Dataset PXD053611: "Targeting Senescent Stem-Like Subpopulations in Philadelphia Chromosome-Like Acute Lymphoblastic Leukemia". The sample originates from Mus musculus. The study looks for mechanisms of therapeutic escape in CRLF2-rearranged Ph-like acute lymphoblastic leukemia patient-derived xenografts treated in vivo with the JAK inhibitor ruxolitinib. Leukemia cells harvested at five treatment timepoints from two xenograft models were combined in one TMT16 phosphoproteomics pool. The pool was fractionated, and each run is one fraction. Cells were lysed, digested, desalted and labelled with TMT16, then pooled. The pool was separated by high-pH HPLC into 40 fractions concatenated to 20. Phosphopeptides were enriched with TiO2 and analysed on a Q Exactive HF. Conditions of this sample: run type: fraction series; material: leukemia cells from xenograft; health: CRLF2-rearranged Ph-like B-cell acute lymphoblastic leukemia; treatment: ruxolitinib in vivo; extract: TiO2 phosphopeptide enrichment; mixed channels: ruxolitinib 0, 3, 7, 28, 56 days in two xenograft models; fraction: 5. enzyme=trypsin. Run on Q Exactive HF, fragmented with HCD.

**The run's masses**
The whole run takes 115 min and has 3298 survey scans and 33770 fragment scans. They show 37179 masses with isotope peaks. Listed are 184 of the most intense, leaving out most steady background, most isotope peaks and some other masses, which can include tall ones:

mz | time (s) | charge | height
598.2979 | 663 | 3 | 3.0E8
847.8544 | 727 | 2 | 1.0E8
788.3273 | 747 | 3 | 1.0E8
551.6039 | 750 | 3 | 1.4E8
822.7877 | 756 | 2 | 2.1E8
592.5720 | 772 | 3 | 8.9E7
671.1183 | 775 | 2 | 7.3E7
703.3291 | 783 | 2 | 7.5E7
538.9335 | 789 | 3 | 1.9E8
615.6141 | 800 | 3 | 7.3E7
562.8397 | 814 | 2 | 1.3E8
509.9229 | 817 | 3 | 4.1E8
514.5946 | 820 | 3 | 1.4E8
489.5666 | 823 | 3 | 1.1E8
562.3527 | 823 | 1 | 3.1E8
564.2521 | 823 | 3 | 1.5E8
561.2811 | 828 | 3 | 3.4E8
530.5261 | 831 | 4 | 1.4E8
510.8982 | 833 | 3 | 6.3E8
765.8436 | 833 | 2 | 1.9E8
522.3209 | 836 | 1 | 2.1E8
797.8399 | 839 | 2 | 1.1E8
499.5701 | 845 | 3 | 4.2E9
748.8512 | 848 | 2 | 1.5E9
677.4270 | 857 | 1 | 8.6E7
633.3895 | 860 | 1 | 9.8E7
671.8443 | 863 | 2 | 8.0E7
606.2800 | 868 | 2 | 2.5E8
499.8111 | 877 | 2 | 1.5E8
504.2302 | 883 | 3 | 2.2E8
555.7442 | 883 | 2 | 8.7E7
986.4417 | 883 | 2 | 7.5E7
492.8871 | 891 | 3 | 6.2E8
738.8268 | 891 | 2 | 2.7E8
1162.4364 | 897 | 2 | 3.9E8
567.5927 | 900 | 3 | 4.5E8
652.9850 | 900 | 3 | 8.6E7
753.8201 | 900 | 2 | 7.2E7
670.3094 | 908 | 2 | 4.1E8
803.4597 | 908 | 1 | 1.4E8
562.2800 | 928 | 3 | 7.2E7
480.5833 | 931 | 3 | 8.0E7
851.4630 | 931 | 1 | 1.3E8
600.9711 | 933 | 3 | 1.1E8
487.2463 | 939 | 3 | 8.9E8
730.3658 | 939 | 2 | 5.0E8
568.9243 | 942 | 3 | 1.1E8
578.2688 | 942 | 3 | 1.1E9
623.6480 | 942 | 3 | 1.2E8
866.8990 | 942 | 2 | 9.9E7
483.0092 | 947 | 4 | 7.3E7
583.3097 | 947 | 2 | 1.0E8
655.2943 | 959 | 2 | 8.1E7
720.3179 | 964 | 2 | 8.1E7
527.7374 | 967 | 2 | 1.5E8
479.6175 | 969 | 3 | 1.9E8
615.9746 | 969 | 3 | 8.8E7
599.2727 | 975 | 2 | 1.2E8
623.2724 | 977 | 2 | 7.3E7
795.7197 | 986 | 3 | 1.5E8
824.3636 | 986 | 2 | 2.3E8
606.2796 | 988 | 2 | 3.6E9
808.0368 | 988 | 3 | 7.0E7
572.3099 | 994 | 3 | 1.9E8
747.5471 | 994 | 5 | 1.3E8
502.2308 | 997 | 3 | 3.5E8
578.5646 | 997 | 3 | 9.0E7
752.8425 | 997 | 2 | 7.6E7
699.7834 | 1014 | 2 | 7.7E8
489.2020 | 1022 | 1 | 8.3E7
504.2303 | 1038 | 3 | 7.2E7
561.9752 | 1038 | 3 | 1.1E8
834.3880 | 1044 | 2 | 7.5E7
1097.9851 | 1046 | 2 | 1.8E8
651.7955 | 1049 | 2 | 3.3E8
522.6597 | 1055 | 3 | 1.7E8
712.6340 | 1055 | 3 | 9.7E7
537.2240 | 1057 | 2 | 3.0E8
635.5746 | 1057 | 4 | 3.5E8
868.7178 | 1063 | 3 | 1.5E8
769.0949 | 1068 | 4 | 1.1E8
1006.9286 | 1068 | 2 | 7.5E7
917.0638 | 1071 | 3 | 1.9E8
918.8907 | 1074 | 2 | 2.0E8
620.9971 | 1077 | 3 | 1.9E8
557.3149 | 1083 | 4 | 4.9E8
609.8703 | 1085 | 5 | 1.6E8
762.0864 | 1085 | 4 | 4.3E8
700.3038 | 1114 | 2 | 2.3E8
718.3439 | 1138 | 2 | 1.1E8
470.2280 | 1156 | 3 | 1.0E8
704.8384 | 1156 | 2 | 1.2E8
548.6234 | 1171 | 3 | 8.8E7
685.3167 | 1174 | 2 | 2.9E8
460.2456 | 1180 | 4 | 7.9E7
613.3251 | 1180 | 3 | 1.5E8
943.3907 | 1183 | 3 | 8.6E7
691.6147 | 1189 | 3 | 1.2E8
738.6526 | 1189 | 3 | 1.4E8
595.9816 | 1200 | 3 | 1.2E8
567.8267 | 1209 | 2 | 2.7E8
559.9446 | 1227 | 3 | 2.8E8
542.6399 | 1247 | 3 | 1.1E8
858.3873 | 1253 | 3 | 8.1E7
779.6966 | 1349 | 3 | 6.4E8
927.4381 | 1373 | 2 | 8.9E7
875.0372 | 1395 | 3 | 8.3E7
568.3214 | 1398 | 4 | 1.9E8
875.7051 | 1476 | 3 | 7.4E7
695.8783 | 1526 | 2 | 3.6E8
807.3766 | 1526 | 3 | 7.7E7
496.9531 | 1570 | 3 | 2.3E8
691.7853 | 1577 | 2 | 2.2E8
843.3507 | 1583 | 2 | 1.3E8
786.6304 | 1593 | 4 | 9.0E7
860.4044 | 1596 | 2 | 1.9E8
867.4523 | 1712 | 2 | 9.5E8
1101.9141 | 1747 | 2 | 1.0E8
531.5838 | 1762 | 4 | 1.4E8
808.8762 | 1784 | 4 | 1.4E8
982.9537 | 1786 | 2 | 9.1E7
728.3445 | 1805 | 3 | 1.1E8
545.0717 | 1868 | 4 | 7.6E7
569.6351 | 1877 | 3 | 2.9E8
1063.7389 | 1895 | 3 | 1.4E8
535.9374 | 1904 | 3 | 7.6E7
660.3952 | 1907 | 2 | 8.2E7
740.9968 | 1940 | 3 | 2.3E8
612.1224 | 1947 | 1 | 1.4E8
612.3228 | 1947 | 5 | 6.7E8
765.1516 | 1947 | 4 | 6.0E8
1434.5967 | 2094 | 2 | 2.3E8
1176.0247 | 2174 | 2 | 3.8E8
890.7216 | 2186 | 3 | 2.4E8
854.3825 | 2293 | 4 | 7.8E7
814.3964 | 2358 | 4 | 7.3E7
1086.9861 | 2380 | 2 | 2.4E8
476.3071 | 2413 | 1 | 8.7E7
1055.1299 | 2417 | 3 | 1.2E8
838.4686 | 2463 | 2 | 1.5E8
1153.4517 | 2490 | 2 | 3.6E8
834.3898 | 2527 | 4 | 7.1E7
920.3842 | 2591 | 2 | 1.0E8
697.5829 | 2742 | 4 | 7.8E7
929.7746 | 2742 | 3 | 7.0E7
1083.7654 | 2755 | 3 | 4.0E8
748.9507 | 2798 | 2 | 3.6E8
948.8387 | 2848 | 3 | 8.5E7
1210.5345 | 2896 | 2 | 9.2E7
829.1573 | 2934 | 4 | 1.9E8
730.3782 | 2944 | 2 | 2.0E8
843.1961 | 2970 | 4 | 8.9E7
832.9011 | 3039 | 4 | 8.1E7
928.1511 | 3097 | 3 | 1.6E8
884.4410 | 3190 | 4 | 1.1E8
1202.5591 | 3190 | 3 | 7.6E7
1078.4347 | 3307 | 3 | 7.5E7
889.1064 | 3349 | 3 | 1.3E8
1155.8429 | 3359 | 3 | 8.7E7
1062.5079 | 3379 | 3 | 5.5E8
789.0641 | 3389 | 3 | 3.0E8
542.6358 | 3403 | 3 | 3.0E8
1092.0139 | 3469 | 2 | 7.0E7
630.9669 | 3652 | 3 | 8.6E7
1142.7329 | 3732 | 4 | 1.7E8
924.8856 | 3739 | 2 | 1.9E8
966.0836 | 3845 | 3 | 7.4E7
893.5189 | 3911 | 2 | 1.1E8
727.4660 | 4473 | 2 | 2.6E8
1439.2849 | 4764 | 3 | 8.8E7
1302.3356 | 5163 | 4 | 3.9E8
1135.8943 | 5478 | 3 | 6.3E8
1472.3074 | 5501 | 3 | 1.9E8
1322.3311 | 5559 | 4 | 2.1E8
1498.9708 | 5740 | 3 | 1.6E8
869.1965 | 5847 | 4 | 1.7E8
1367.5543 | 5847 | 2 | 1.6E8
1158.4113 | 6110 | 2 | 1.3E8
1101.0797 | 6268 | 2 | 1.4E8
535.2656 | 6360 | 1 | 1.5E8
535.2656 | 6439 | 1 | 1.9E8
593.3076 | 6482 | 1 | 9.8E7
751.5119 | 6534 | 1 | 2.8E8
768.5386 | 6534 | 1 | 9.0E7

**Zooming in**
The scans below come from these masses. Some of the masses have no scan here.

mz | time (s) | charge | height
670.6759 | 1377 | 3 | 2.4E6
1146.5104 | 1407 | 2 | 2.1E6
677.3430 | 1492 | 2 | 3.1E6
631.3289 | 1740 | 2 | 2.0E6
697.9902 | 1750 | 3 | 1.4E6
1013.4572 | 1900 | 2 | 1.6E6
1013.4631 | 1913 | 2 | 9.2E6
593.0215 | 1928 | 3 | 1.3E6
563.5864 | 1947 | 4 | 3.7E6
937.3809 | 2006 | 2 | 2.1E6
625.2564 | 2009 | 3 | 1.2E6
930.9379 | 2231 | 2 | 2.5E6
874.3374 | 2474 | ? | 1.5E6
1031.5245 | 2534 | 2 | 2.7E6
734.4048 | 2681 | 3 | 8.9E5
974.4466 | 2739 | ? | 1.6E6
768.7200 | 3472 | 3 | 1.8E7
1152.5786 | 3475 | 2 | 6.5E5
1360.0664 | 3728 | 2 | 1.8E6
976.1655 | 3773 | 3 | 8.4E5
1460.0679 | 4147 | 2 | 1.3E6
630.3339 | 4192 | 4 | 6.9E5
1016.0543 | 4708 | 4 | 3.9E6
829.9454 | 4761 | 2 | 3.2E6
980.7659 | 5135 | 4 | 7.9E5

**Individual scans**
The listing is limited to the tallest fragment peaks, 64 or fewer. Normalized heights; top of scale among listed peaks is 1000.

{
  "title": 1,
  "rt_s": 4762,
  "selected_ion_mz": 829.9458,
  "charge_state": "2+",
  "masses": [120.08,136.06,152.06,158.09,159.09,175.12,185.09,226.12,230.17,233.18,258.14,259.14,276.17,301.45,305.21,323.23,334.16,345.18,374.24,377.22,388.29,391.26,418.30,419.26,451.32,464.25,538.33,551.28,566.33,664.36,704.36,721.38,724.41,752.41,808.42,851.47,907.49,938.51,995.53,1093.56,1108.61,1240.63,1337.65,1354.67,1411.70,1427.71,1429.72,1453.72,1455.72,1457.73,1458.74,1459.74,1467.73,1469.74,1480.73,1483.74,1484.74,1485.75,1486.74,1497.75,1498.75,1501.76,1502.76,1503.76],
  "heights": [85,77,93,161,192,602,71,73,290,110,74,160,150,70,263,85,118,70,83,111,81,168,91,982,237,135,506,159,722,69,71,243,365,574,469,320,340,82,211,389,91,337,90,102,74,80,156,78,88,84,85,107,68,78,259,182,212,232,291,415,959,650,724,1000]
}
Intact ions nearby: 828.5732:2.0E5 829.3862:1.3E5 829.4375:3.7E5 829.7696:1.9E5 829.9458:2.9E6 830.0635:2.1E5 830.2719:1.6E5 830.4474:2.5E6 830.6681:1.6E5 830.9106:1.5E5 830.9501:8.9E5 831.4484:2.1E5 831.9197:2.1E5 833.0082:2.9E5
Ranked matches:
#1 (tmtpro)-NFWVSGLSSTTR	0.99
Annotation:
  120.08 imm(F)
  158.09 y1-NH3+
  159.09 imm(W)
  175.12 y1+
  258.14 internal-SGL
  259.14 y2-NH3+
  276.17 y2+
  305.21 tag ion
  334.16 internal-FW
  345.18 internal-SGLS
  377.22 y3+
  391.26 a1+
  419.26 b1+
  464.25 y4+
  538.33 a2+
  551.28 y5+
  566.33 b2+
  664.36 y6+
  704.36 y7-NH3+
  721.38 y7+
  724.41 a3+
  752.41 b3+
  808.42 y8+
  851.47 b4+
  907.49 y9+
  938.51 b5+
  995.53 b6+
  1093.56 y10+
  1108.61 b7+
  1240.63 y11+

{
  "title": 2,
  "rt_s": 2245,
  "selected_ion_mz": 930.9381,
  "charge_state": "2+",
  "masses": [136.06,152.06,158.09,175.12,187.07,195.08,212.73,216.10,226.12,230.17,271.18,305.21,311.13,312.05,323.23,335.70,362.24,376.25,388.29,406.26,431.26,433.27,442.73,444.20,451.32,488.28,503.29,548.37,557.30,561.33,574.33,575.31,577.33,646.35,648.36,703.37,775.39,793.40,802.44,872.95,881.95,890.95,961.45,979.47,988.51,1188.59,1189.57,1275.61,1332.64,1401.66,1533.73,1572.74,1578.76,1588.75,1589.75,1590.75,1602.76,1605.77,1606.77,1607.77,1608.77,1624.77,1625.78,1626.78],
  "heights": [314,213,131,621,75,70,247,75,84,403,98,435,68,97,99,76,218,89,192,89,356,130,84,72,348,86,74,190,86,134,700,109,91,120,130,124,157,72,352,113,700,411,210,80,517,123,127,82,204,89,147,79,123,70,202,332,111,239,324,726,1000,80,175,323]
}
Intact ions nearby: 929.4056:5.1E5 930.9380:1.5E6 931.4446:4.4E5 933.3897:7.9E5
Ranked matches:
#1 (tmtpro)-GS(ph)GSAEGEVEASQLR	0.99
Annotation:
  158.09 y1-NH3+
  175.12 y1+
  216.10 internal-GSA
  271.18 y2-NH3+
  305.21 tag ion
  362.24 b1+
  431.26 b2-H3PO4+
  488.28 b3-H3PO4+
  503.29 y4+
  557.30 y5-NH3+
  574.33 y5+
  575.31 b4-H3PO4+
  646.35 b5-H3PO4+
  703.37 y6+
  775.39 b6-H3PO4+
  802.44 y7+
  881.95 p-H3PO4++
  961.45 b8-H3PO4+
  988.51 y9+
  1188.59 y11+
  1189.57 b10-H3PO4+
  1275.61 y12+
  1332.64 y13+
  1401.66 y14-H3PO4+

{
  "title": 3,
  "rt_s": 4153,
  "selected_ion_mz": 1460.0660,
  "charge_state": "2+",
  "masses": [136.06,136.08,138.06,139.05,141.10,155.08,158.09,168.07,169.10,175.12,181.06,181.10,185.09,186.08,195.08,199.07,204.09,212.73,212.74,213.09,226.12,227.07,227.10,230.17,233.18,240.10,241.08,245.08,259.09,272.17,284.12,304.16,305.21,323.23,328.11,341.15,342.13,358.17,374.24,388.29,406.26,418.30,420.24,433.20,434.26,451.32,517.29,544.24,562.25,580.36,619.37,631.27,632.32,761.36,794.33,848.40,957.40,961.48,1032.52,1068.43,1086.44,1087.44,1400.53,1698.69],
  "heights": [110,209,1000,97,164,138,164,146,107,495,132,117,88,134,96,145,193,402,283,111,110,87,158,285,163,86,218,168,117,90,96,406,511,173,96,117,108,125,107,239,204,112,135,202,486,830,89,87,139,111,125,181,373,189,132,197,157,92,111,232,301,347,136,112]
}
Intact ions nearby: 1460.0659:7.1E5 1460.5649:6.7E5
Ranked matches:
#1 (tmtpro)-EM(ox)DES(ph)LANLSEDEYYS(ph)EEER selected as M+1	0.75
#2 (tmtpro)-EM(ox)DESLANLS(ph)EDEYYS(ph)EEER selected as M+1	0.05
Positional isomers that this scan does not fully resolve.
Annotation (top candidate):
  136.08 imm(Y)
  158.09 y1-NH3+
  175.12 y1+
  304.16 y2+
  305.21 tag ion
  406.26 a1+
  433.20 y3+
  434.26 b1+
  517.29 b2-CH4SO+
  544.24 y4-H2O+
  562.25 y4+
  631.27 y5-H3PO4+
  632.32 b3-CH4SO+
  761.36 b4-CH4SO+
  794.33 y6-H3PO4+
  957.40 y7-H3PO4+
  1086.44 y8-H3PO4+
  1087.44 b6-H2O+

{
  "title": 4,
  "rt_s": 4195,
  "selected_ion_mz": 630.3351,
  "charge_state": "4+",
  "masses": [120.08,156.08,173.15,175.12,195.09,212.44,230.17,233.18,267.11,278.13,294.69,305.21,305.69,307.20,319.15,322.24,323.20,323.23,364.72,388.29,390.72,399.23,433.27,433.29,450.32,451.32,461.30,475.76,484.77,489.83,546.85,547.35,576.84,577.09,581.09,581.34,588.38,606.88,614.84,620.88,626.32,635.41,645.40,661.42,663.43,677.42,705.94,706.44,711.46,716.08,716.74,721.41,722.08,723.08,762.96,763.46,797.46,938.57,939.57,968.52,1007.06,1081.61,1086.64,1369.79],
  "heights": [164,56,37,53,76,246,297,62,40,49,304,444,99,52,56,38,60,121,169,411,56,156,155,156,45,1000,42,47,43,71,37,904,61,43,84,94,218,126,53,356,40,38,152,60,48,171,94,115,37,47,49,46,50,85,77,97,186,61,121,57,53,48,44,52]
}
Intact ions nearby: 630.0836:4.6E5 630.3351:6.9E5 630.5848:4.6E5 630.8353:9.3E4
Ranked matches:
#1 (tmtpro)-QK(tmtpro)LDFIGNS(ph)T(ph)GHK(tmtpro) selected as M+1	0.99
Annotation:
  120.08 imm(F)
  195.09 internal-GH
  294.69 y2++
  305.21 tag ion
  323.20 y3++
  364.72 y4-H3PO4++
  433.27 b1+
  433.29 b2++
  451.32 y1+
  489.83 b3++
  547.35 b4++
  588.38 y2+
  620.88 b5++
  645.40 y3+
  661.42 internal-K(tmtpro)LD
  677.42 b6++
  705.94 b7++
  706.44 b7++ isotope
  762.96 b8++
  763.46 b8++ isotope
  797.46 b9-H3PO4++

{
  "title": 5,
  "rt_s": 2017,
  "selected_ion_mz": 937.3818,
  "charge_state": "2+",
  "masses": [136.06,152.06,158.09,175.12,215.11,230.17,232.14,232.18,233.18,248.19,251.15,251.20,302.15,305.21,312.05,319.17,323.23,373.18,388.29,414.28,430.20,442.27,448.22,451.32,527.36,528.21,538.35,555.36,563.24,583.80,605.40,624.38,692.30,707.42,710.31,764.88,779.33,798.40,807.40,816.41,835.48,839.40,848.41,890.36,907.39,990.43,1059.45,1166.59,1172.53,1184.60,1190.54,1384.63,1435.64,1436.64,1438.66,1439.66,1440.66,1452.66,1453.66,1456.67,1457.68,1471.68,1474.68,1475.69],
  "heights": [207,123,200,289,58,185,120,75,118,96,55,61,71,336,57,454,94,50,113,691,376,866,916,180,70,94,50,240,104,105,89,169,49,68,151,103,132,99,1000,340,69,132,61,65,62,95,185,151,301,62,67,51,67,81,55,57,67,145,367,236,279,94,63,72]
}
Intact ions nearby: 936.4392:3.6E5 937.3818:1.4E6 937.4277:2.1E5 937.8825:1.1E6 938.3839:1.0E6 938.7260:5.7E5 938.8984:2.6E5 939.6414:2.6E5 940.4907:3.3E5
Ranked matches:
#1 (tmtpro)-HLS(ph)M(ox)QS(ph)FDESGR	0.99
Annotation:
  158.09 y1-NH3+
  175.12 y1+
  215.11 y2-NH3+
  232.14 y2+
  302.15 y3-NH3+
  305.21 tag ion
  319.17 y3+
  414.28 a1+
  430.20 y4-H2O+
  442.27 b1+
  448.22 y4+
  527.36 a2+
  555.36 b2+
  563.24 y5+
  624.38 b3-H3PO4+
  692.30 y6-H2O+
  710.31 y6+
  779.33 y7-H3PO4+
  907.39 y8-H3PO4+

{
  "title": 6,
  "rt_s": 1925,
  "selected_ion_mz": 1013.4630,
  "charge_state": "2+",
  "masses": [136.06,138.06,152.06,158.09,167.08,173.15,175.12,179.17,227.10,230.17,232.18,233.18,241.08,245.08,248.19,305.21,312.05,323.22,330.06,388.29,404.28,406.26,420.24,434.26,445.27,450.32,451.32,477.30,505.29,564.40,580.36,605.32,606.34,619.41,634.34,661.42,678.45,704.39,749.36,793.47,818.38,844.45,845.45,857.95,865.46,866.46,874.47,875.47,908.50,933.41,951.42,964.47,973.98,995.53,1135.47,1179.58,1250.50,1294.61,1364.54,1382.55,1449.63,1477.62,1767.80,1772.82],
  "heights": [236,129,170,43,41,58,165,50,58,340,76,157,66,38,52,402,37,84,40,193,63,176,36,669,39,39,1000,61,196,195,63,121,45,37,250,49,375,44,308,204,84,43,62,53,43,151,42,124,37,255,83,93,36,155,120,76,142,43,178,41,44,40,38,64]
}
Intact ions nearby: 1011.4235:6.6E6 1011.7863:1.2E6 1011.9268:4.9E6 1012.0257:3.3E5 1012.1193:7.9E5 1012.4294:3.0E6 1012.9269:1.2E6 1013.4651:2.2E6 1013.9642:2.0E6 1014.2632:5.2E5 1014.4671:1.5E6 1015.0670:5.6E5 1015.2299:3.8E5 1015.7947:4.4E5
Ranked matches:
#1 (tmtpro)-EAEDS(ph)DSDDNIK(tmtpro)	0.90
#2 (tmtpro)-EAEDSDS(ph)DDNIK(tmtpro)	0.10
Positional isomers that this scan does not fully resolve.
Annotation (top candidate):
  245.08 internal-ED
  305.21 tag ion
  406.26 a1+
  434.26 b1+
  451.32 y1+
  477.30 a2+
  505.29 b2+
  564.40 y2+
  606.34 a3+
  634.34 b3+
  661.42 y3-NH3+
  678.45 y3+
  749.36 b4+
  793.47 y4+
  818.38 b5-H3PO4+
  908.50 y5+
  933.41 b6-H3PO4+
  964.47 p-H3PO4++
  995.53 y6+
  1135.47 b8-H3PO4+
  1179.58 y8-H3PO4+
  1250.50 b9-H3PO4+
  1294.61 y9-H3PO4+
  1364.54 b10-H3PO4+
  1477.62 b11-H3PO4+

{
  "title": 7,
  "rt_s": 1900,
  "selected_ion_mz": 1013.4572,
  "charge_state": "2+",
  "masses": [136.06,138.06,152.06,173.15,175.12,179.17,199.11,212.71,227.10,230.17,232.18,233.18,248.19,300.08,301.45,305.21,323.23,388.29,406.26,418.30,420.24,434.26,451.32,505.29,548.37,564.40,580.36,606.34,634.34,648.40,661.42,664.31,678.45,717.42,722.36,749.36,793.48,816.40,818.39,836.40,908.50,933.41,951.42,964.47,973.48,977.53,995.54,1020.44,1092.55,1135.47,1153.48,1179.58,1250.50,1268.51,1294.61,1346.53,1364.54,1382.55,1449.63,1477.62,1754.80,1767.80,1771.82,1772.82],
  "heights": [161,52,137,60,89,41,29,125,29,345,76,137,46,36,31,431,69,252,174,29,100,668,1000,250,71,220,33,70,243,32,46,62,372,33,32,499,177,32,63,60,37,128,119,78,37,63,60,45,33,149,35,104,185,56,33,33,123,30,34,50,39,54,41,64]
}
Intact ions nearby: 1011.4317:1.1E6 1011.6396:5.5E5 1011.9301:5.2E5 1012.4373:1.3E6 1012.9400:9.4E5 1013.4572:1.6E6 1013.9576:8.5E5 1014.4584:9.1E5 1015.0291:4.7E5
Same precursor as scan 6 and at about the same time. A modification may sit on another residue here, which would move the fragments between the two sites. Shared peaks include scan 6's b2+, b3+, b4+, y1+, y2+, y3+, y4+ and y5+.
Ranked matches:
#1 (tmtpro)-EAEDSDS(ph)DDNIK(tmtpro)	0.90
Annotation:
  305.21 tag ion
  406.26 a1+
  434.26 b1+
  451.32 y1+
  505.29 b2+
  564.40 y2+
  606.34 a3+
  634.34 b3+
  661.42 y3-NH3+
  678.45 y3+
  749.36 b4+
  793.48 y4+
  818.39 b5-H2O+
  836.40 b5+
  908.50 y5+
  933.41 b6-H2O+
  951.42 b6+
  964.47 p-H3PO4++
  977.53 y6-H3PO4+
  1020.44 b7-H3PO4+
  1092.55 y7-H3PO4+
  1135.47 b8-H3PO4+
  1179.58 y8-H3PO4+
  1250.50 b9-H3PO4+
  1294.61 y9-H3PO4+
  1364.54 b10-H3PO4+
  1477.62 b11-H3PO4+

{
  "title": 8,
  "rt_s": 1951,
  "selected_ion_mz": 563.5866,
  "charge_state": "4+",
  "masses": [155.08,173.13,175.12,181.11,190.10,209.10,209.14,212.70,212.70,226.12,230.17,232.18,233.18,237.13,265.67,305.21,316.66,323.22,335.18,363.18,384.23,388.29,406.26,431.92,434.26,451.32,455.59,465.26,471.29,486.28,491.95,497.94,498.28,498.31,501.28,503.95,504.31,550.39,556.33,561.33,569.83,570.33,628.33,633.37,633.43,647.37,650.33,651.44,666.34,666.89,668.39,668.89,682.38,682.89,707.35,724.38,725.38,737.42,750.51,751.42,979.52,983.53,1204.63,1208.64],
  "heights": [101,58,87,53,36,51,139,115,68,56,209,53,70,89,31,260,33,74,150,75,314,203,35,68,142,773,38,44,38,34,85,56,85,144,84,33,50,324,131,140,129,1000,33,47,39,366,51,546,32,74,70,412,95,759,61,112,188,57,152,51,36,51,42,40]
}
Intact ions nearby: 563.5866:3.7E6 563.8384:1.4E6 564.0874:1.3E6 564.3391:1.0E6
Ranked matches:
#1 (tmtpro)-EESGK(tmtpro)PGAHVTVK(tmtpro)	0.99
Annotation:
  155.08 internal-PG
  181.11 internal-AH-CO
  209.10 internal-AH
  209.14 internal-HV-CO
  226.12 internal-PGA
  237.13 internal-HV
  305.21 tag ion
  363.18 internal-PGAH
  406.26 a1+
  434.26 b1+
  451.32 y1+
  471.29 y6-NH3++
  501.28 b9+++
  550.39 y2+
  561.33 b5-H2O++
  570.33 b5++
  633.43 y3-H2O+
  647.37 b7++
  650.33 b3+
  651.44 y3+
  682.89 b8++
  707.35 b4+
  750.51 y4+
  751.42 b9++

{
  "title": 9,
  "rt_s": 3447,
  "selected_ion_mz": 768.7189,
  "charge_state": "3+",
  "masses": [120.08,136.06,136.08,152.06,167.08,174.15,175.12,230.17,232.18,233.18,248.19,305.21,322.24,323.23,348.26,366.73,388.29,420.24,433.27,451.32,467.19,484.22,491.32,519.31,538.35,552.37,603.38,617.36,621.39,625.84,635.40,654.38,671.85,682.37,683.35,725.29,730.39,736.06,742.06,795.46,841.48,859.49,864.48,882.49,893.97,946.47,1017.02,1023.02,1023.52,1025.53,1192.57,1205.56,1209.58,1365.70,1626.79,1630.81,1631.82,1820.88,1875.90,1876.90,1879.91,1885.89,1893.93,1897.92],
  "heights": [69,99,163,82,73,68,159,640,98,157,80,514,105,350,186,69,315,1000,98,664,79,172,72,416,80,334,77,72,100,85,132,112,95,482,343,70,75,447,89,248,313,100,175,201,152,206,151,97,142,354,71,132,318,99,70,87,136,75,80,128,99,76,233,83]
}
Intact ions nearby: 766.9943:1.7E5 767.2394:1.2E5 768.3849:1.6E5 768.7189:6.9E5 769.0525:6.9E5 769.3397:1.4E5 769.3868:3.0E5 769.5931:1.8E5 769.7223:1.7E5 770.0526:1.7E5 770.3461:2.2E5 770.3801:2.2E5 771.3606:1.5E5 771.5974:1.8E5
Ranked matches:
#1 (tmtpro)-DVYLSPRDDGYS(ph)TK(tmtpro)	0.98
Annotation:
  136.08 imm(Y)
  305.21 tag ion
  420.24 b1+
  451.32 y1+
  484.22 internal-PRDD
  491.32 a2+
  519.31 b2+
  552.37 y2+
  621.39 y3-H3PO4+
  625.84 b8++
  654.38 a3+
  682.37 b3+
  683.35 b9++
  736.06 p-H3PO4+++
  795.46 b4+
  841.48 y5-H3PO4+
  864.48 b5-H2O+
  882.49 b5+
  893.97 y13-H3PO4++
  1365.70 b9+

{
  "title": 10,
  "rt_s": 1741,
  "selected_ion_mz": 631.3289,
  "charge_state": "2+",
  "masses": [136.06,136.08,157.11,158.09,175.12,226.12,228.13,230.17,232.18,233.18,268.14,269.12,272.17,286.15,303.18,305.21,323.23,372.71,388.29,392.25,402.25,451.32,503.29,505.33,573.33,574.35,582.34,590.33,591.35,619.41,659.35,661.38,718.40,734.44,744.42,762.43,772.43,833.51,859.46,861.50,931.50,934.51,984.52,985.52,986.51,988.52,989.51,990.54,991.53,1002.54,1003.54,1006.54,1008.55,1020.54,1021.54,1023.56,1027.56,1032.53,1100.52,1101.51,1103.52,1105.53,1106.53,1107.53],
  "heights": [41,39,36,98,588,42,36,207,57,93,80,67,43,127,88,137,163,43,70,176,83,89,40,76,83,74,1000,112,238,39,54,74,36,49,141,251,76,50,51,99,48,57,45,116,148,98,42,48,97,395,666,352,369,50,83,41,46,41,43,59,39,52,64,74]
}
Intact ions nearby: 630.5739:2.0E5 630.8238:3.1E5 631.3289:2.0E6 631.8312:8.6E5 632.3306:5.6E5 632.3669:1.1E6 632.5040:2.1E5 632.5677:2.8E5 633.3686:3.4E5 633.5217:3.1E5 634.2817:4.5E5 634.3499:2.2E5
Ranked matches:
#1 (tmtpro)-SIS(ph)STVQR	0.95
Annotation:
  157.11 y1-H2O+
  158.09 y1-NH3+
  175.12 y1+
  286.15 y2-NH3+
  303.18 y2+
  305.21 tag ion
  392.25 b1+
  402.25 y3+
  503.29 y4+
  505.33 b2+
  574.35 b3-H3PO4+
  582.34 p-H3PO4++
  590.33 y5+
  659.35 y6-H3PO4+
  661.38 b4-H3PO4+
  762.43 b5-H3PO4+
  772.43 y7-H3PO4+
  861.50 b6-H3PO4+

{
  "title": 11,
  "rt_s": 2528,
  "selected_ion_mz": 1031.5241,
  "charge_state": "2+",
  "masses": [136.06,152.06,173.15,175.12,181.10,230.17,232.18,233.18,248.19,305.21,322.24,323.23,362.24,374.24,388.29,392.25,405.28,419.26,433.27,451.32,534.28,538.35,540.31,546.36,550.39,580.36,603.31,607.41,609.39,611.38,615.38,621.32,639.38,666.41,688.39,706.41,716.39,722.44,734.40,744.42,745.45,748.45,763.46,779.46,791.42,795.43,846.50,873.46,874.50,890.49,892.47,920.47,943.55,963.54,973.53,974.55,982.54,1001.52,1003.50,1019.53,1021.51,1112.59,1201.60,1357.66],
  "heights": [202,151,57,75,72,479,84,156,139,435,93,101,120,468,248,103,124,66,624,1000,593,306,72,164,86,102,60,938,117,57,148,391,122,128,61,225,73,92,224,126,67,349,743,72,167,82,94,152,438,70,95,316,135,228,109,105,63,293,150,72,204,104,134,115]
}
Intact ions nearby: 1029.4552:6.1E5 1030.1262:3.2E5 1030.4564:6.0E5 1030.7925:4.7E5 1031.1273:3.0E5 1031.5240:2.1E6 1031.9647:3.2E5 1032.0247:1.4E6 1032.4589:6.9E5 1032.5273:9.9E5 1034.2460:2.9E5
Ranked matches:
#1 (tmtpro)-GGDSIGETPT(ph)PGASK(tmtpro)	0.99
Annotation:
  305.21 tag ion
  362.24 b1+
  419.26 b2+
  451.32 y1+
  534.28 b3+
  538.35 y2+
  603.31 b4-H2O+
  609.39 y3+
  621.32 b4+
  666.41 y4+
  706.41 a5+
  716.39 b5-H2O+
  734.40 b5+
  745.45 y5-H2O+
  763.46 y5+
  791.42 b6+
  846.50 y6-H3PO4+
  892.47 a7+
  920.47 b7+
  943.55 y7-H3PO4+
  982.54 p-H3PO4++
  1003.50 b8-H2O+
  1021.51 b8+
  1201.60 b10-H3PO4+

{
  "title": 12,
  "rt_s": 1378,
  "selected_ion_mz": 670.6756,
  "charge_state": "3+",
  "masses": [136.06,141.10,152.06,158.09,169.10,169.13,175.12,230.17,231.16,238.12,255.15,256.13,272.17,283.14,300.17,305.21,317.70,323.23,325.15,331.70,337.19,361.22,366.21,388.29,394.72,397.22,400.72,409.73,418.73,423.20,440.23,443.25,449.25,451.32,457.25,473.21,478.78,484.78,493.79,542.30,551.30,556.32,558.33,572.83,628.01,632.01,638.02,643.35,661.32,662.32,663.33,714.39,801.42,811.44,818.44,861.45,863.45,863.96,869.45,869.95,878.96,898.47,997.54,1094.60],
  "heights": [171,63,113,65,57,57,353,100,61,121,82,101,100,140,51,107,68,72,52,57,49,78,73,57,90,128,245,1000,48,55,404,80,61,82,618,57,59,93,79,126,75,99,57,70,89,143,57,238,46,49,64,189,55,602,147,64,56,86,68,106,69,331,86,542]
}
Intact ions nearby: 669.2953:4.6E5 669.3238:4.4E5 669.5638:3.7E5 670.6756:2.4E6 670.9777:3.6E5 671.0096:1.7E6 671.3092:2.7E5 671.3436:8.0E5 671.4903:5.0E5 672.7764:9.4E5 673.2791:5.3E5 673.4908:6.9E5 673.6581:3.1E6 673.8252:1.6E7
Ranked matches:
#1 (tmtpro)-RNSS(ph)SPVSPASVPGQR	0.50
#2 (tmtpro)-RNSSS(ph)PVSPASVPGQR	0.45
Positional isomers that this scan does not fully resolve.
Annotation (top candidate):
  141.10 internal-PA-CO
  158.09 y1-NH3+
  169.10 internal-PA
  175.12 y1+
  231.16 b1++
  238.12 internal-SPA-H2O
  256.13 internal-SPA
  283.14 internal-PGQ
  305.21 tag ion
  331.70 b3++
  366.21 b4-H3PO4++
  397.22 y8-H2O++
  409.73 b5-H3PO4++
  440.23 y4-NH3+
  457.25 y4+
  551.30 b8-H3PO4++
  556.32 y5+
  558.33 b2-NH3+
  638.02 p-H3PO4+++
  643.35 y6+
  714.39 y7+
  811.44 y8+
  818.44 b5-H3PO4+
  898.47 y9+
  997.54 y10+
  1094.60 y11+

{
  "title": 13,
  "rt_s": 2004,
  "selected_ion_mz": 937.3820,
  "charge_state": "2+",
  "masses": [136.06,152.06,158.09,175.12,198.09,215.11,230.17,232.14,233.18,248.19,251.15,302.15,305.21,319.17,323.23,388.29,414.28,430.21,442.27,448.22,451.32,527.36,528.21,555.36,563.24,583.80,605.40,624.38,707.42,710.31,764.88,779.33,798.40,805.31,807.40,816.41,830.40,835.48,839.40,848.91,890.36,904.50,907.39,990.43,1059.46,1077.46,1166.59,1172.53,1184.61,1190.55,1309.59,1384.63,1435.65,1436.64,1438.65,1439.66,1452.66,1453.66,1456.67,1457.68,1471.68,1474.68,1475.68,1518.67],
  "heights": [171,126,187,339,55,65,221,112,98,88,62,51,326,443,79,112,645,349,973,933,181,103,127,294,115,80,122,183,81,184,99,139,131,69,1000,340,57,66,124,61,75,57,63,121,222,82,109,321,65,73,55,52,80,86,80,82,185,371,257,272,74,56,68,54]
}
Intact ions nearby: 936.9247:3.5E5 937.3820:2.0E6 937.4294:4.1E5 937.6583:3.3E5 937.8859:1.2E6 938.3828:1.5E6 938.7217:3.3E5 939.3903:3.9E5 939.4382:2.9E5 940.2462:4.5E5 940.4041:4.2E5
Same precursor as scan 5 and at about the same time. The peaks in common include that scan's b1+, b2+, y1+, y2+, y3+, y4+, y5+ and y6+.
Ranked matches:
#1 (tmtpro)-HLS(ph)M(ox)QS(ph)FDESGR	0.99
Annotation:
  158.09 y1-NH3+
  175.12 y1+
  215.11 y2-NH3+
  232.14 y2+
  302.15 y3-NH3+
  305.21 tag ion
  319.17 y3+
  414.28 a1+
  430.21 y4-H2O+
  442.27 b1+
  448.22 y4+
  527.36 a2+
  555.36 b2+
  563.24 y5+
  624.38 b3-H3PO4+
  710.31 y6+
  779.33 y7-H3PO4+
  907.39 y8-H3PO4+

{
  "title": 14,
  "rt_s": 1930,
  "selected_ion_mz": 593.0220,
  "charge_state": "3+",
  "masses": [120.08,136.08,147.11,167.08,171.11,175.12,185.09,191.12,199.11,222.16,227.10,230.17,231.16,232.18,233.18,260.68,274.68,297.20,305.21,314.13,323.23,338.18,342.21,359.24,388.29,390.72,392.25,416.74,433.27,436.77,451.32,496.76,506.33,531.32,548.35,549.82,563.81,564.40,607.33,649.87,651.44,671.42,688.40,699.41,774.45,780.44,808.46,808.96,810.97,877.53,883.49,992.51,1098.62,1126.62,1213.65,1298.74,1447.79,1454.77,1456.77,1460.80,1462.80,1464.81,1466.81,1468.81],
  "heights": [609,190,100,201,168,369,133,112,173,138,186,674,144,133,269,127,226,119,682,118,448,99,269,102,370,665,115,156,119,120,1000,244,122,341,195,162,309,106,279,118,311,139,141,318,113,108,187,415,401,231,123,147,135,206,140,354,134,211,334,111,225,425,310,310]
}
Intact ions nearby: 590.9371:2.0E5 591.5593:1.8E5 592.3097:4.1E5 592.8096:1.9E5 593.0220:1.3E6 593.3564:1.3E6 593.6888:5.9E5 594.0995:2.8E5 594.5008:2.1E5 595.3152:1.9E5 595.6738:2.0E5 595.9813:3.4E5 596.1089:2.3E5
Ranked matches:
#1 (tmtpro)-SRPAPSPESIK(tmtpro)	0.99
Annotation:
  274.68 b2++
  305.21 tag ion
  314.13 internal-SPE
  392.25 b1+
  451.32 y1+
  548.35 b2+
  563.81 b8++
  564.40 y2+
  607.33 b9++
  651.44 y3+
  699.41 b4-NH3+
  877.53 y5+
  883.49 b6-NH3+
  1098.62 a8+
  1126.62 b8+
  1213.65 b9+

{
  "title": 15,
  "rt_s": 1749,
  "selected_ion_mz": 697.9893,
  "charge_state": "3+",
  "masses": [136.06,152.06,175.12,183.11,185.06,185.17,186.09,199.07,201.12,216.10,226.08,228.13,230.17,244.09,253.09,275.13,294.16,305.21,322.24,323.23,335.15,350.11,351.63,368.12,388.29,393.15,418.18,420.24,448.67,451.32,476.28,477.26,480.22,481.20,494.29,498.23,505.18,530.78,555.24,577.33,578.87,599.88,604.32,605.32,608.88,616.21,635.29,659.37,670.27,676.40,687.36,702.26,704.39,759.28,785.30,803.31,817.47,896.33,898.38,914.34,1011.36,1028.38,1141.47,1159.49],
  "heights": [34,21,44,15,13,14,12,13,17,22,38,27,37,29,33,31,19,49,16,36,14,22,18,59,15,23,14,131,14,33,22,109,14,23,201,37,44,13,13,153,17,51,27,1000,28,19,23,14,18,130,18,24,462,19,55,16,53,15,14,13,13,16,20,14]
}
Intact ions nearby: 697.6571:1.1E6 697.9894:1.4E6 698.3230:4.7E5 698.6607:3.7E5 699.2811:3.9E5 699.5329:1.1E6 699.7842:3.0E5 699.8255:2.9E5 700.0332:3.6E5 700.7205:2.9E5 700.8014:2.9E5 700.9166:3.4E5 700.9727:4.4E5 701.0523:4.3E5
Ranked matches: unidentified

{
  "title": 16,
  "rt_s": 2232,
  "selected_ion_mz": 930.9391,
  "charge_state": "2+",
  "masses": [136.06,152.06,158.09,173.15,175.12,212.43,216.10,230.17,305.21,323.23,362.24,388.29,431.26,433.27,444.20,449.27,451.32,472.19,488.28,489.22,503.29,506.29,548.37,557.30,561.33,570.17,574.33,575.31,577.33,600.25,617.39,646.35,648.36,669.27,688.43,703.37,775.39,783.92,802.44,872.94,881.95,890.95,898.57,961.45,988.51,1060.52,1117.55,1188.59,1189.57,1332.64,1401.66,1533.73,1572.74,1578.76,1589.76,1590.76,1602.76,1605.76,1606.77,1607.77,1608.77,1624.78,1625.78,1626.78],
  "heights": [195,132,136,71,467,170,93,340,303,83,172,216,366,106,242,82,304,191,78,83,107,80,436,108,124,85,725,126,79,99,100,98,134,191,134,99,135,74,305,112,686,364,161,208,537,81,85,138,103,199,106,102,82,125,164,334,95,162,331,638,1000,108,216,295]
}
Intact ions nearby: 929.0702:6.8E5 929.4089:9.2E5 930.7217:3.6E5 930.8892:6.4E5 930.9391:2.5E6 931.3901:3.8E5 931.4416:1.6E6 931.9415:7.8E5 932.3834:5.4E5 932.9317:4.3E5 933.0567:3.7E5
Same precursor as scan 2 and at about the same time. A modification may sit on another residue here, which would move the fragments between the two sites. Shared peaks include that scan's b1+, y1+, y4+, y5+, y6+, y7+, y9+ and y11+.
Ranked matches:
#1 (tmtpro)-GSGS(ph)AEGEVEASQLR	0.85
#2 (tmtpro)-GS(ph)GSAEGEVEASQLR	0.15
Positional isomers that this scan does not fully resolve.
Annotation (top candidate):
  158.09 y1-NH3+
  175.12 y1+
  305.21 tag ion
  362.24 b1+
  431.26 b2-H2O+
  449.27 b2+
  488.28 b3-H2O+
  503.29 y4+
  506.29 b3+
  557.30 y5-NH3+
  574.33 y5+
  575.31 b4-H3PO4+
  646.35 b5-H3PO4+
  703.37 y6+
  775.39 b6-H3PO4+
  802.44 y7+
  881.95 p-H3PO4++
  961.45 b8-H3PO4+
  988.51 y9+
  1060.52 b9-H3PO4+
  1117.55 y10+
  1188.59 y11+
  1189.57 b10-H3PO4+
  1401.66 y14-H3PO4+

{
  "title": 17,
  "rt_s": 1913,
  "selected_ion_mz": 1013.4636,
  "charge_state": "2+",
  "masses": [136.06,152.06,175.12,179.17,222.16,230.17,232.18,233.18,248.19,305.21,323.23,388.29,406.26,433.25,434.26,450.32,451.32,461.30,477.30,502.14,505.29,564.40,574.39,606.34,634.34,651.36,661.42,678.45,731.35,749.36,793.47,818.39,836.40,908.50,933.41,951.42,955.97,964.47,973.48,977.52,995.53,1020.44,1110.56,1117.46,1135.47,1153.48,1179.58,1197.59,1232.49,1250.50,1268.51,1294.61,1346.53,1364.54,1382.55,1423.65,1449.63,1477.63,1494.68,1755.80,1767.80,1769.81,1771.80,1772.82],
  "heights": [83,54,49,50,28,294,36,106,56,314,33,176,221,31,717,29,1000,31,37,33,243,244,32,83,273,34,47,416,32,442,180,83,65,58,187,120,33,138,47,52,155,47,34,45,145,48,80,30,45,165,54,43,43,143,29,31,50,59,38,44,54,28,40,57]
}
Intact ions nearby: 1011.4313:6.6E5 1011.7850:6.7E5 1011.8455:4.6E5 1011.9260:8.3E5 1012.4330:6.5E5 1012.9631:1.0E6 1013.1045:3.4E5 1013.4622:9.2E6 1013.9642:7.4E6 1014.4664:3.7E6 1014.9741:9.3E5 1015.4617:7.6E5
The same precursor as scan 6 and at about the same time. A modification may sit on another residue here, which would move the fragments between the two sites. Shared peaks include that scan's b2+, b3+, b4+, y1+, y2+, y3+, y4+ and y5+.
Ranked matches:
#1 (tmtpro)-EAEDSDS(ph)DDNIK(tmtpro)	0.70
#2 (tmtpro)-EAEDS(ph)DSDDNIK(tmtpro)	0.25
Positional isomers that this scan does not fully resolve.
Annotation (top candidate):
  305.21 tag ion
  406.26 a1+
  434.26 b1+
  451.32 y1+
  477.30 a2+
  505.29 b2+
  564.40 y2+
  606.34 a3+
  634.34 b3+
  661.42 y3-NH3+
  678.45 y3+
  731.35 b4-H2O+
  749.36 b4+
  793.47 y4+
  818.39 b5-H2O+
  836.40 b5+
  908.50 y5+
  933.41 b6-H2O+
  951.42 b6+
  964.47 p-H3PO4++
  977.52 y6-H3PO4+
  1020.44 b7-H3PO4+
  1135.47 b8-H3PO4+
  1179.58 y8-H3PO4+
  1250.50 b9-H3PO4+
  1294.61 y9-H3PO4+
  1364.54 b10-H3PO4+
  1423.65 y10-H3PO4+
  1477.63 b11-H3PO4+
  1494.68 y11-H3PO4+

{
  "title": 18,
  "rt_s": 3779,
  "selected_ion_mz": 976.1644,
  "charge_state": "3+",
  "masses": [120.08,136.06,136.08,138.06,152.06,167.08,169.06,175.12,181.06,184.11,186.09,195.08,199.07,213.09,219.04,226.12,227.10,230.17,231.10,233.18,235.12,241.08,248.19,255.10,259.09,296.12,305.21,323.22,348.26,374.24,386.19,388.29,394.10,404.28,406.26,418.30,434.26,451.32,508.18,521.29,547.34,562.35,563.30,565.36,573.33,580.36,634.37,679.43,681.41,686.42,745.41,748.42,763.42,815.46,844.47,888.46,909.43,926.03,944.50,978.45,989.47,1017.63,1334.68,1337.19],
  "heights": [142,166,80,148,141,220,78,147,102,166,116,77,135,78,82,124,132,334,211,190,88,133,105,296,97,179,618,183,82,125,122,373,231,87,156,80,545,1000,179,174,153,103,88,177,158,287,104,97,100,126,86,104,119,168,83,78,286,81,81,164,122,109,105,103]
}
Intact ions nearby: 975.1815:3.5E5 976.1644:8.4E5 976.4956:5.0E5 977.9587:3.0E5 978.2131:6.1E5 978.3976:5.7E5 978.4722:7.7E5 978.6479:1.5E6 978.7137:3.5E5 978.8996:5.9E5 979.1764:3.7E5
Ranked matches:
#1 (tmtpro)-ESLC(cam)DS(ph)PHQNLSRPLLENK(tmtpro) selected as M+1	0.80
Annotation:
  305.21 tag ion
  406.26 a1+
  434.26 b1+
  451.32 y1+
  521.29 b2+
  565.36 y2+
  634.37 b3+
  909.43 b5+
  978.45 b6-H3PO4+
  1017.63 y6+

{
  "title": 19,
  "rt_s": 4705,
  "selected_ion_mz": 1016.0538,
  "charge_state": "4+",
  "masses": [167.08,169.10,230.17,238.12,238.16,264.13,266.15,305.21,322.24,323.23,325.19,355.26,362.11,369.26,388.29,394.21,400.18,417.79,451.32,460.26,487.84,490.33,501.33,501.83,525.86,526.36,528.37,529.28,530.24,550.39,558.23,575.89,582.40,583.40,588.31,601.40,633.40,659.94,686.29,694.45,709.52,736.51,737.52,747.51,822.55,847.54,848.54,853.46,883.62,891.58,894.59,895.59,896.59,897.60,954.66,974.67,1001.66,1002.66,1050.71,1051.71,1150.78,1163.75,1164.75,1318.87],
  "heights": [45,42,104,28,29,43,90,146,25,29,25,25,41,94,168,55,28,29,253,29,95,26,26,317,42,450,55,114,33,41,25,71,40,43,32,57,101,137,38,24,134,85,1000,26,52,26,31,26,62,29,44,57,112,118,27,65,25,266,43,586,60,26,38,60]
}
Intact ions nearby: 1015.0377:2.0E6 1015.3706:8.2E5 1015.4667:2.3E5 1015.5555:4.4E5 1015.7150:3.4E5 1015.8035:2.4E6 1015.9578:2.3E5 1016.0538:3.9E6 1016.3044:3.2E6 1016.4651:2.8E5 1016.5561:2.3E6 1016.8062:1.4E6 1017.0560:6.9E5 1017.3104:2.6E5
Ranked matches:
#1 (tmtpro)-K(tmtpro)PPAPPS(ph)PVQSQSPSTNWS(ph)PAVPAK(tmtpro)K(tmtpro) selected as M+1	0.70
#2 (tmtpro)-K(tmtpro)PPAPPS(ph)PVQSQS(ph)PSTNWSPAVPAK(tmtpro)K(tmtpro) selected as M+1	0.05
Positional isomers that this scan does not fully resolve.
Annotation (top candidate):
  169.10 internal-PA
  266.15 internal-PPA
  305.21 tag ion
  325.19 internal-PVQ
  362.11 internal-PPS(ph)
  369.26 b1++
  400.18 internal-SQSP
  417.79 b2++
  451.32 y1+
  460.26 internal-PPAPP
  501.83 b4++
  526.36 y4++
  558.23 internal-PPS(ph)PV
  575.89 y5++
  601.40 internal-PAK(tmtpro)
  633.40 b7-H3PO4++
  659.94 y7++
  686.29 internal-PPS(ph)PVQ
  694.45 y8-H3PO4++
  709.52 a1+
  737.52 b1+
  883.62 y2+
  954.66 y3+
  974.67 a4+
  1002.66 b4+
  1051.71 y4+
  1150.78 y5+
  1318.87 y7+

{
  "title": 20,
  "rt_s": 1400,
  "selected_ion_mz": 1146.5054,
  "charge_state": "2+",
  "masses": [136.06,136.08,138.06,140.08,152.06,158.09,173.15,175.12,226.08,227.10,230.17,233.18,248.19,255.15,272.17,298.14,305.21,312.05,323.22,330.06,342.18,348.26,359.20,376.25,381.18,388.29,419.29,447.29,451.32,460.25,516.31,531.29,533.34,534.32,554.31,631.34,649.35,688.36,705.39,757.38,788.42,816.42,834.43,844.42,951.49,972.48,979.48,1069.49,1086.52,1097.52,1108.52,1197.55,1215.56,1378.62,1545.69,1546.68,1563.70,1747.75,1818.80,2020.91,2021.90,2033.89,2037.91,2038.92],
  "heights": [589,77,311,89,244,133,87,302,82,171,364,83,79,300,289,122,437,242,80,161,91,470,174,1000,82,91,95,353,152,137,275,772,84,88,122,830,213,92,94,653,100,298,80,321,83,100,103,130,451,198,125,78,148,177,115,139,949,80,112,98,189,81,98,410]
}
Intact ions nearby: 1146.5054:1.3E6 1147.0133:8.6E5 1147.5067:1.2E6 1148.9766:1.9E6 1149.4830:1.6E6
Ranked matches:
#1 (tmtpro)-AAS(ph)DGQYENQSPEATSPR	0.99
Annotation:
  136.08 imm(Y)
  158.09 y1-NH3+
  175.12 y1+
  227.10 internal-PE
  255.15 y2-NH3+
  272.17 y2+
  298.14 internal-PEA
  305.21 tag ion
  342.18 y3-NH3+
  348.26 a1+
  359.20 y3+
  376.25 b1+
  419.29 a2+
  447.29 b2+
  460.25 y4+
  516.31 b3-H3PO4+
  531.29 y5+
  631.34 b4-H3PO4+
  688.36 b5-H3PO4+
  757.38 y7+
  816.42 b6-H3PO4+
  844.42 y8+
  972.48 y9+
  979.48 b7-H3PO4+
  1069.49 y10-NH3+
  1086.52 y10+
  1097.52 p-H3PO4++
  1108.52 b8-H3PO4+
  1197.55 y11-H2O+
  1215.56 y11+
  1378.62 y12+
  1545.69 y14-H2O+
  1546.68 y14-NH3+
  1563.70 y14+
  1747.75 y16-H3PO4+
  1818.80 y17-H3PO4+

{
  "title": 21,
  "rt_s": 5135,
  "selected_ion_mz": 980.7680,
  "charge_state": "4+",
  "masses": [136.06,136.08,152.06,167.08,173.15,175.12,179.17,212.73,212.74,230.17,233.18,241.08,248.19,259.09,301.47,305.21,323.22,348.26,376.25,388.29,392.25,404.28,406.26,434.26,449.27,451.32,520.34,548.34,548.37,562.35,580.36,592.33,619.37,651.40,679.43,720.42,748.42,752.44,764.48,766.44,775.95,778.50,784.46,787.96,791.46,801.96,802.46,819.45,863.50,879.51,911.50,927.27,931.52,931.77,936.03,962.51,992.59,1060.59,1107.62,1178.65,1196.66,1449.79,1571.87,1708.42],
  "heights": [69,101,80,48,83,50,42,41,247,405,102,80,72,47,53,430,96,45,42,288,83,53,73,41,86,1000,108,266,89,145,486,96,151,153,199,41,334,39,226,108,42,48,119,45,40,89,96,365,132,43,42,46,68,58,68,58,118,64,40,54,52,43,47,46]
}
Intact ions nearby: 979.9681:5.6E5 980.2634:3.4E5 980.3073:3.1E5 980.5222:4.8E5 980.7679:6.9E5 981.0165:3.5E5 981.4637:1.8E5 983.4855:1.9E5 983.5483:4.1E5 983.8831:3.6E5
Ranked matches:
#1 (tmtpro)-SGVAEAPGGS(ph)K(tmtpro)APS(ph)IDGK(tmtpro)EDLDLAEK(tmtpro) selected as M+2	0.99
Annotation:
  305.21 tag ion
  392.25 b1+
  449.27 b2+
  451.32 y1+
  520.34 a3+
  548.34 b3+
  562.35 y2-H2O+
  580.36 y2+
  619.37 b4+
  651.40 y3+
  720.42 a5+
  748.42 b5+
  764.48 y4+
  766.44 b11-H3PO4++
  791.46 a6+
  801.96 b12-H3PO4++
  802.46 b12-H3PO4++ isotope
  819.45 b6+
  863.50 y10++
  879.51 y5+
  992.59 y6+
  1060.59 y14-H3PO4++
  1107.62 y7+

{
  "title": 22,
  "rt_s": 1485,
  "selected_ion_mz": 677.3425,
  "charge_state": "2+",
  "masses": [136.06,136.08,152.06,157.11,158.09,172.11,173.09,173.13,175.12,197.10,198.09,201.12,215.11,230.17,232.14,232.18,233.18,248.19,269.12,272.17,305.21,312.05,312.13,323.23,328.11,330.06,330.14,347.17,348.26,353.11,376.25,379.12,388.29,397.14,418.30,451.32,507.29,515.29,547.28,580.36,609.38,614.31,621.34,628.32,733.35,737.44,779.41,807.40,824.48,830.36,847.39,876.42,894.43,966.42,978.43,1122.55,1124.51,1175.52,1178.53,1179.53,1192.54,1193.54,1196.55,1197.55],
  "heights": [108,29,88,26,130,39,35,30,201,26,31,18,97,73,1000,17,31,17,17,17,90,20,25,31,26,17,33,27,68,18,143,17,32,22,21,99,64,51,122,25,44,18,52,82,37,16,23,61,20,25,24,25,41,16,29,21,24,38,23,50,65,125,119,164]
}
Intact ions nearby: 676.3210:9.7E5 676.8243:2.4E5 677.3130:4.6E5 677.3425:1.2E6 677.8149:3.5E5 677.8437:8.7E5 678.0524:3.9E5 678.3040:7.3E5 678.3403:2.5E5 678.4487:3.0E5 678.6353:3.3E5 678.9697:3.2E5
Ranked matches:
#1 (tmtpro)-AMNGESLDGR	0.99
Annotation:
  157.11 y1-H2O+
  158.09 y1-NH3+
  173.13 internal-SL-CO
  175.12 y1+
  201.12 internal-SL
  215.11 y2-NH3+
  232.14 y2+
  305.21 tag ion
  330.14 y3-NH3+
  347.17 y3+
  348.26 a1+
  376.25 b1+
  507.29 b2+
  547.28 y5+
  621.34 b3+
  733.35 y7+
  779.41 a5+
  807.40 b5+
  830.36 y8-NH3+
  847.39 y8+
  876.42 b6-H2O+
  894.43 b6+
  978.43 y9+
  1122.55 b8+

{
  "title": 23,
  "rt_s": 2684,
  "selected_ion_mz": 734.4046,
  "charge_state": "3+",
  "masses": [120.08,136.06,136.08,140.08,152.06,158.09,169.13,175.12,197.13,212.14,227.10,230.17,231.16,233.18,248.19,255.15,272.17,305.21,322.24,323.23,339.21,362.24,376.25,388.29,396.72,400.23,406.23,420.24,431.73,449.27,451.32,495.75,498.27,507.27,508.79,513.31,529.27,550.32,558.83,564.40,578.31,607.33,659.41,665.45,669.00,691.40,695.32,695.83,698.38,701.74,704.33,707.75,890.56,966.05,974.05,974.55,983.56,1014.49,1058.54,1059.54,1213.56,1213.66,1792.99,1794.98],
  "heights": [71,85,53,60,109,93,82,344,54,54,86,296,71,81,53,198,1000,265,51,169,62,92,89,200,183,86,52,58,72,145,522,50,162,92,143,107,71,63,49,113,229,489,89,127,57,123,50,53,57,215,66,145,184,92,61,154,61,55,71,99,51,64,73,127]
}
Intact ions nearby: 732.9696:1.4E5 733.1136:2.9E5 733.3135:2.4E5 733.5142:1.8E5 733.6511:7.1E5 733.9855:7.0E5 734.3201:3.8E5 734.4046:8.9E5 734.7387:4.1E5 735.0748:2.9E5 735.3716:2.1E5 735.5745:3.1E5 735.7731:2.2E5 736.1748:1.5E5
Ranked matches:
#1 (tmtpro)-GSPLSNRQS(ph)PQTLK(tmtpro)	0.98
Annotation:
  305.21 tag ion
  362.24 b1+
  449.27 b2+
  451.32 y1+
  508.79 b7++
  564.40 y2+
  607.33 b9-H3PO4++
  659.41 b4+
  665.45 y3+
  701.74 p-H3PO4+++
  890.56 y5+
  1213.66 b9-H3PO4+

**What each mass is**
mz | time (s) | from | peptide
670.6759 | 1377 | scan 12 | (tmtpro)-RNSS(ph)SPVSPASVPGQR (site uncertain)
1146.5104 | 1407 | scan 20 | (tmtpro)-AAS(ph)DGQYENQSPEATSPR
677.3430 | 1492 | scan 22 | (tmtpro)-AMNGESLDGR
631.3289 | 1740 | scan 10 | (tmtpro)-SIS(ph)STVQR
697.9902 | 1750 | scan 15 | unlabelled
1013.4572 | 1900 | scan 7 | (tmtpro)-EAEDSDS(ph)DDNIK(tmtpro)
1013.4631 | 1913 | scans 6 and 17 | (tmtpro)-EAEDS(ph)DSDDNIK(tmtpro) (site uncertain)
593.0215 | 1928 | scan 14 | (tmtpro)-SRPAPSPESIK(tmtpro)
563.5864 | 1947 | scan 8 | (tmtpro)-EESGK(tmtpro)PGAHVTVK(tmtpro)
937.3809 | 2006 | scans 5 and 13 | (tmtpro)-HLS(ph)M(ox)QS(ph)FDESGR
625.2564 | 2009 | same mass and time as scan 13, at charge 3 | (tmtpro)-HLS(ph)M(ox)QS(ph)FDESGR
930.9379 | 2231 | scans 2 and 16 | (tmtpro)-GS(ph)GSAEGEVEASQLR
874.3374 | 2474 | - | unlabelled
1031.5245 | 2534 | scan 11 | (tmtpro)-GGDSIGETPT(ph)PGASK(tmtpro)
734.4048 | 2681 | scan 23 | (tmtpro)-GSPLSNRQS(ph)PQTLK(tmtpro)
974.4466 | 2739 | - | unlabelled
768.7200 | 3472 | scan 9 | (tmtpro)-DVYLSPRDDGYS(ph)TK(tmtpro)
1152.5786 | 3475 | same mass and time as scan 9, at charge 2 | (tmtpro)-DVYLSPRDDGYS(ph)TK(tmtpro)
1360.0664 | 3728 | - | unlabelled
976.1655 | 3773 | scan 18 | (tmtpro)-ESLC(cam)DS(ph)PHQNLSRPLLENK(tmtpro) selected as M+1 (uncertain)
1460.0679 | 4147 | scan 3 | (tmtpro)-EM(ox)DES(ph)LANLSEDEYYS(ph)EEER selected as M+1 (uncertain)
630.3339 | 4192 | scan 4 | (tmtpro)-QK(tmtpro)LDFIGNS(ph)T(ph)GHK(tmtpro) selected as M+1
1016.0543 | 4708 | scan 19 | (tmtpro)-K(tmtpro)PPAPPS(ph)PVQSQSPSTNWS(ph)PAVPAK(tmtpro)K(tmtpro) selected as M+1 (uncertain)
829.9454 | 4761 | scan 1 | (tmtpro)-NFWVSGLSSTTR
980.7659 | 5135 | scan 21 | (tmtpro)-SGVAEAPGGS(ph)K(tmtpro)APS(ph)IDGK(tmtpro)EDLDLAEK(tmtpro) selected as M+2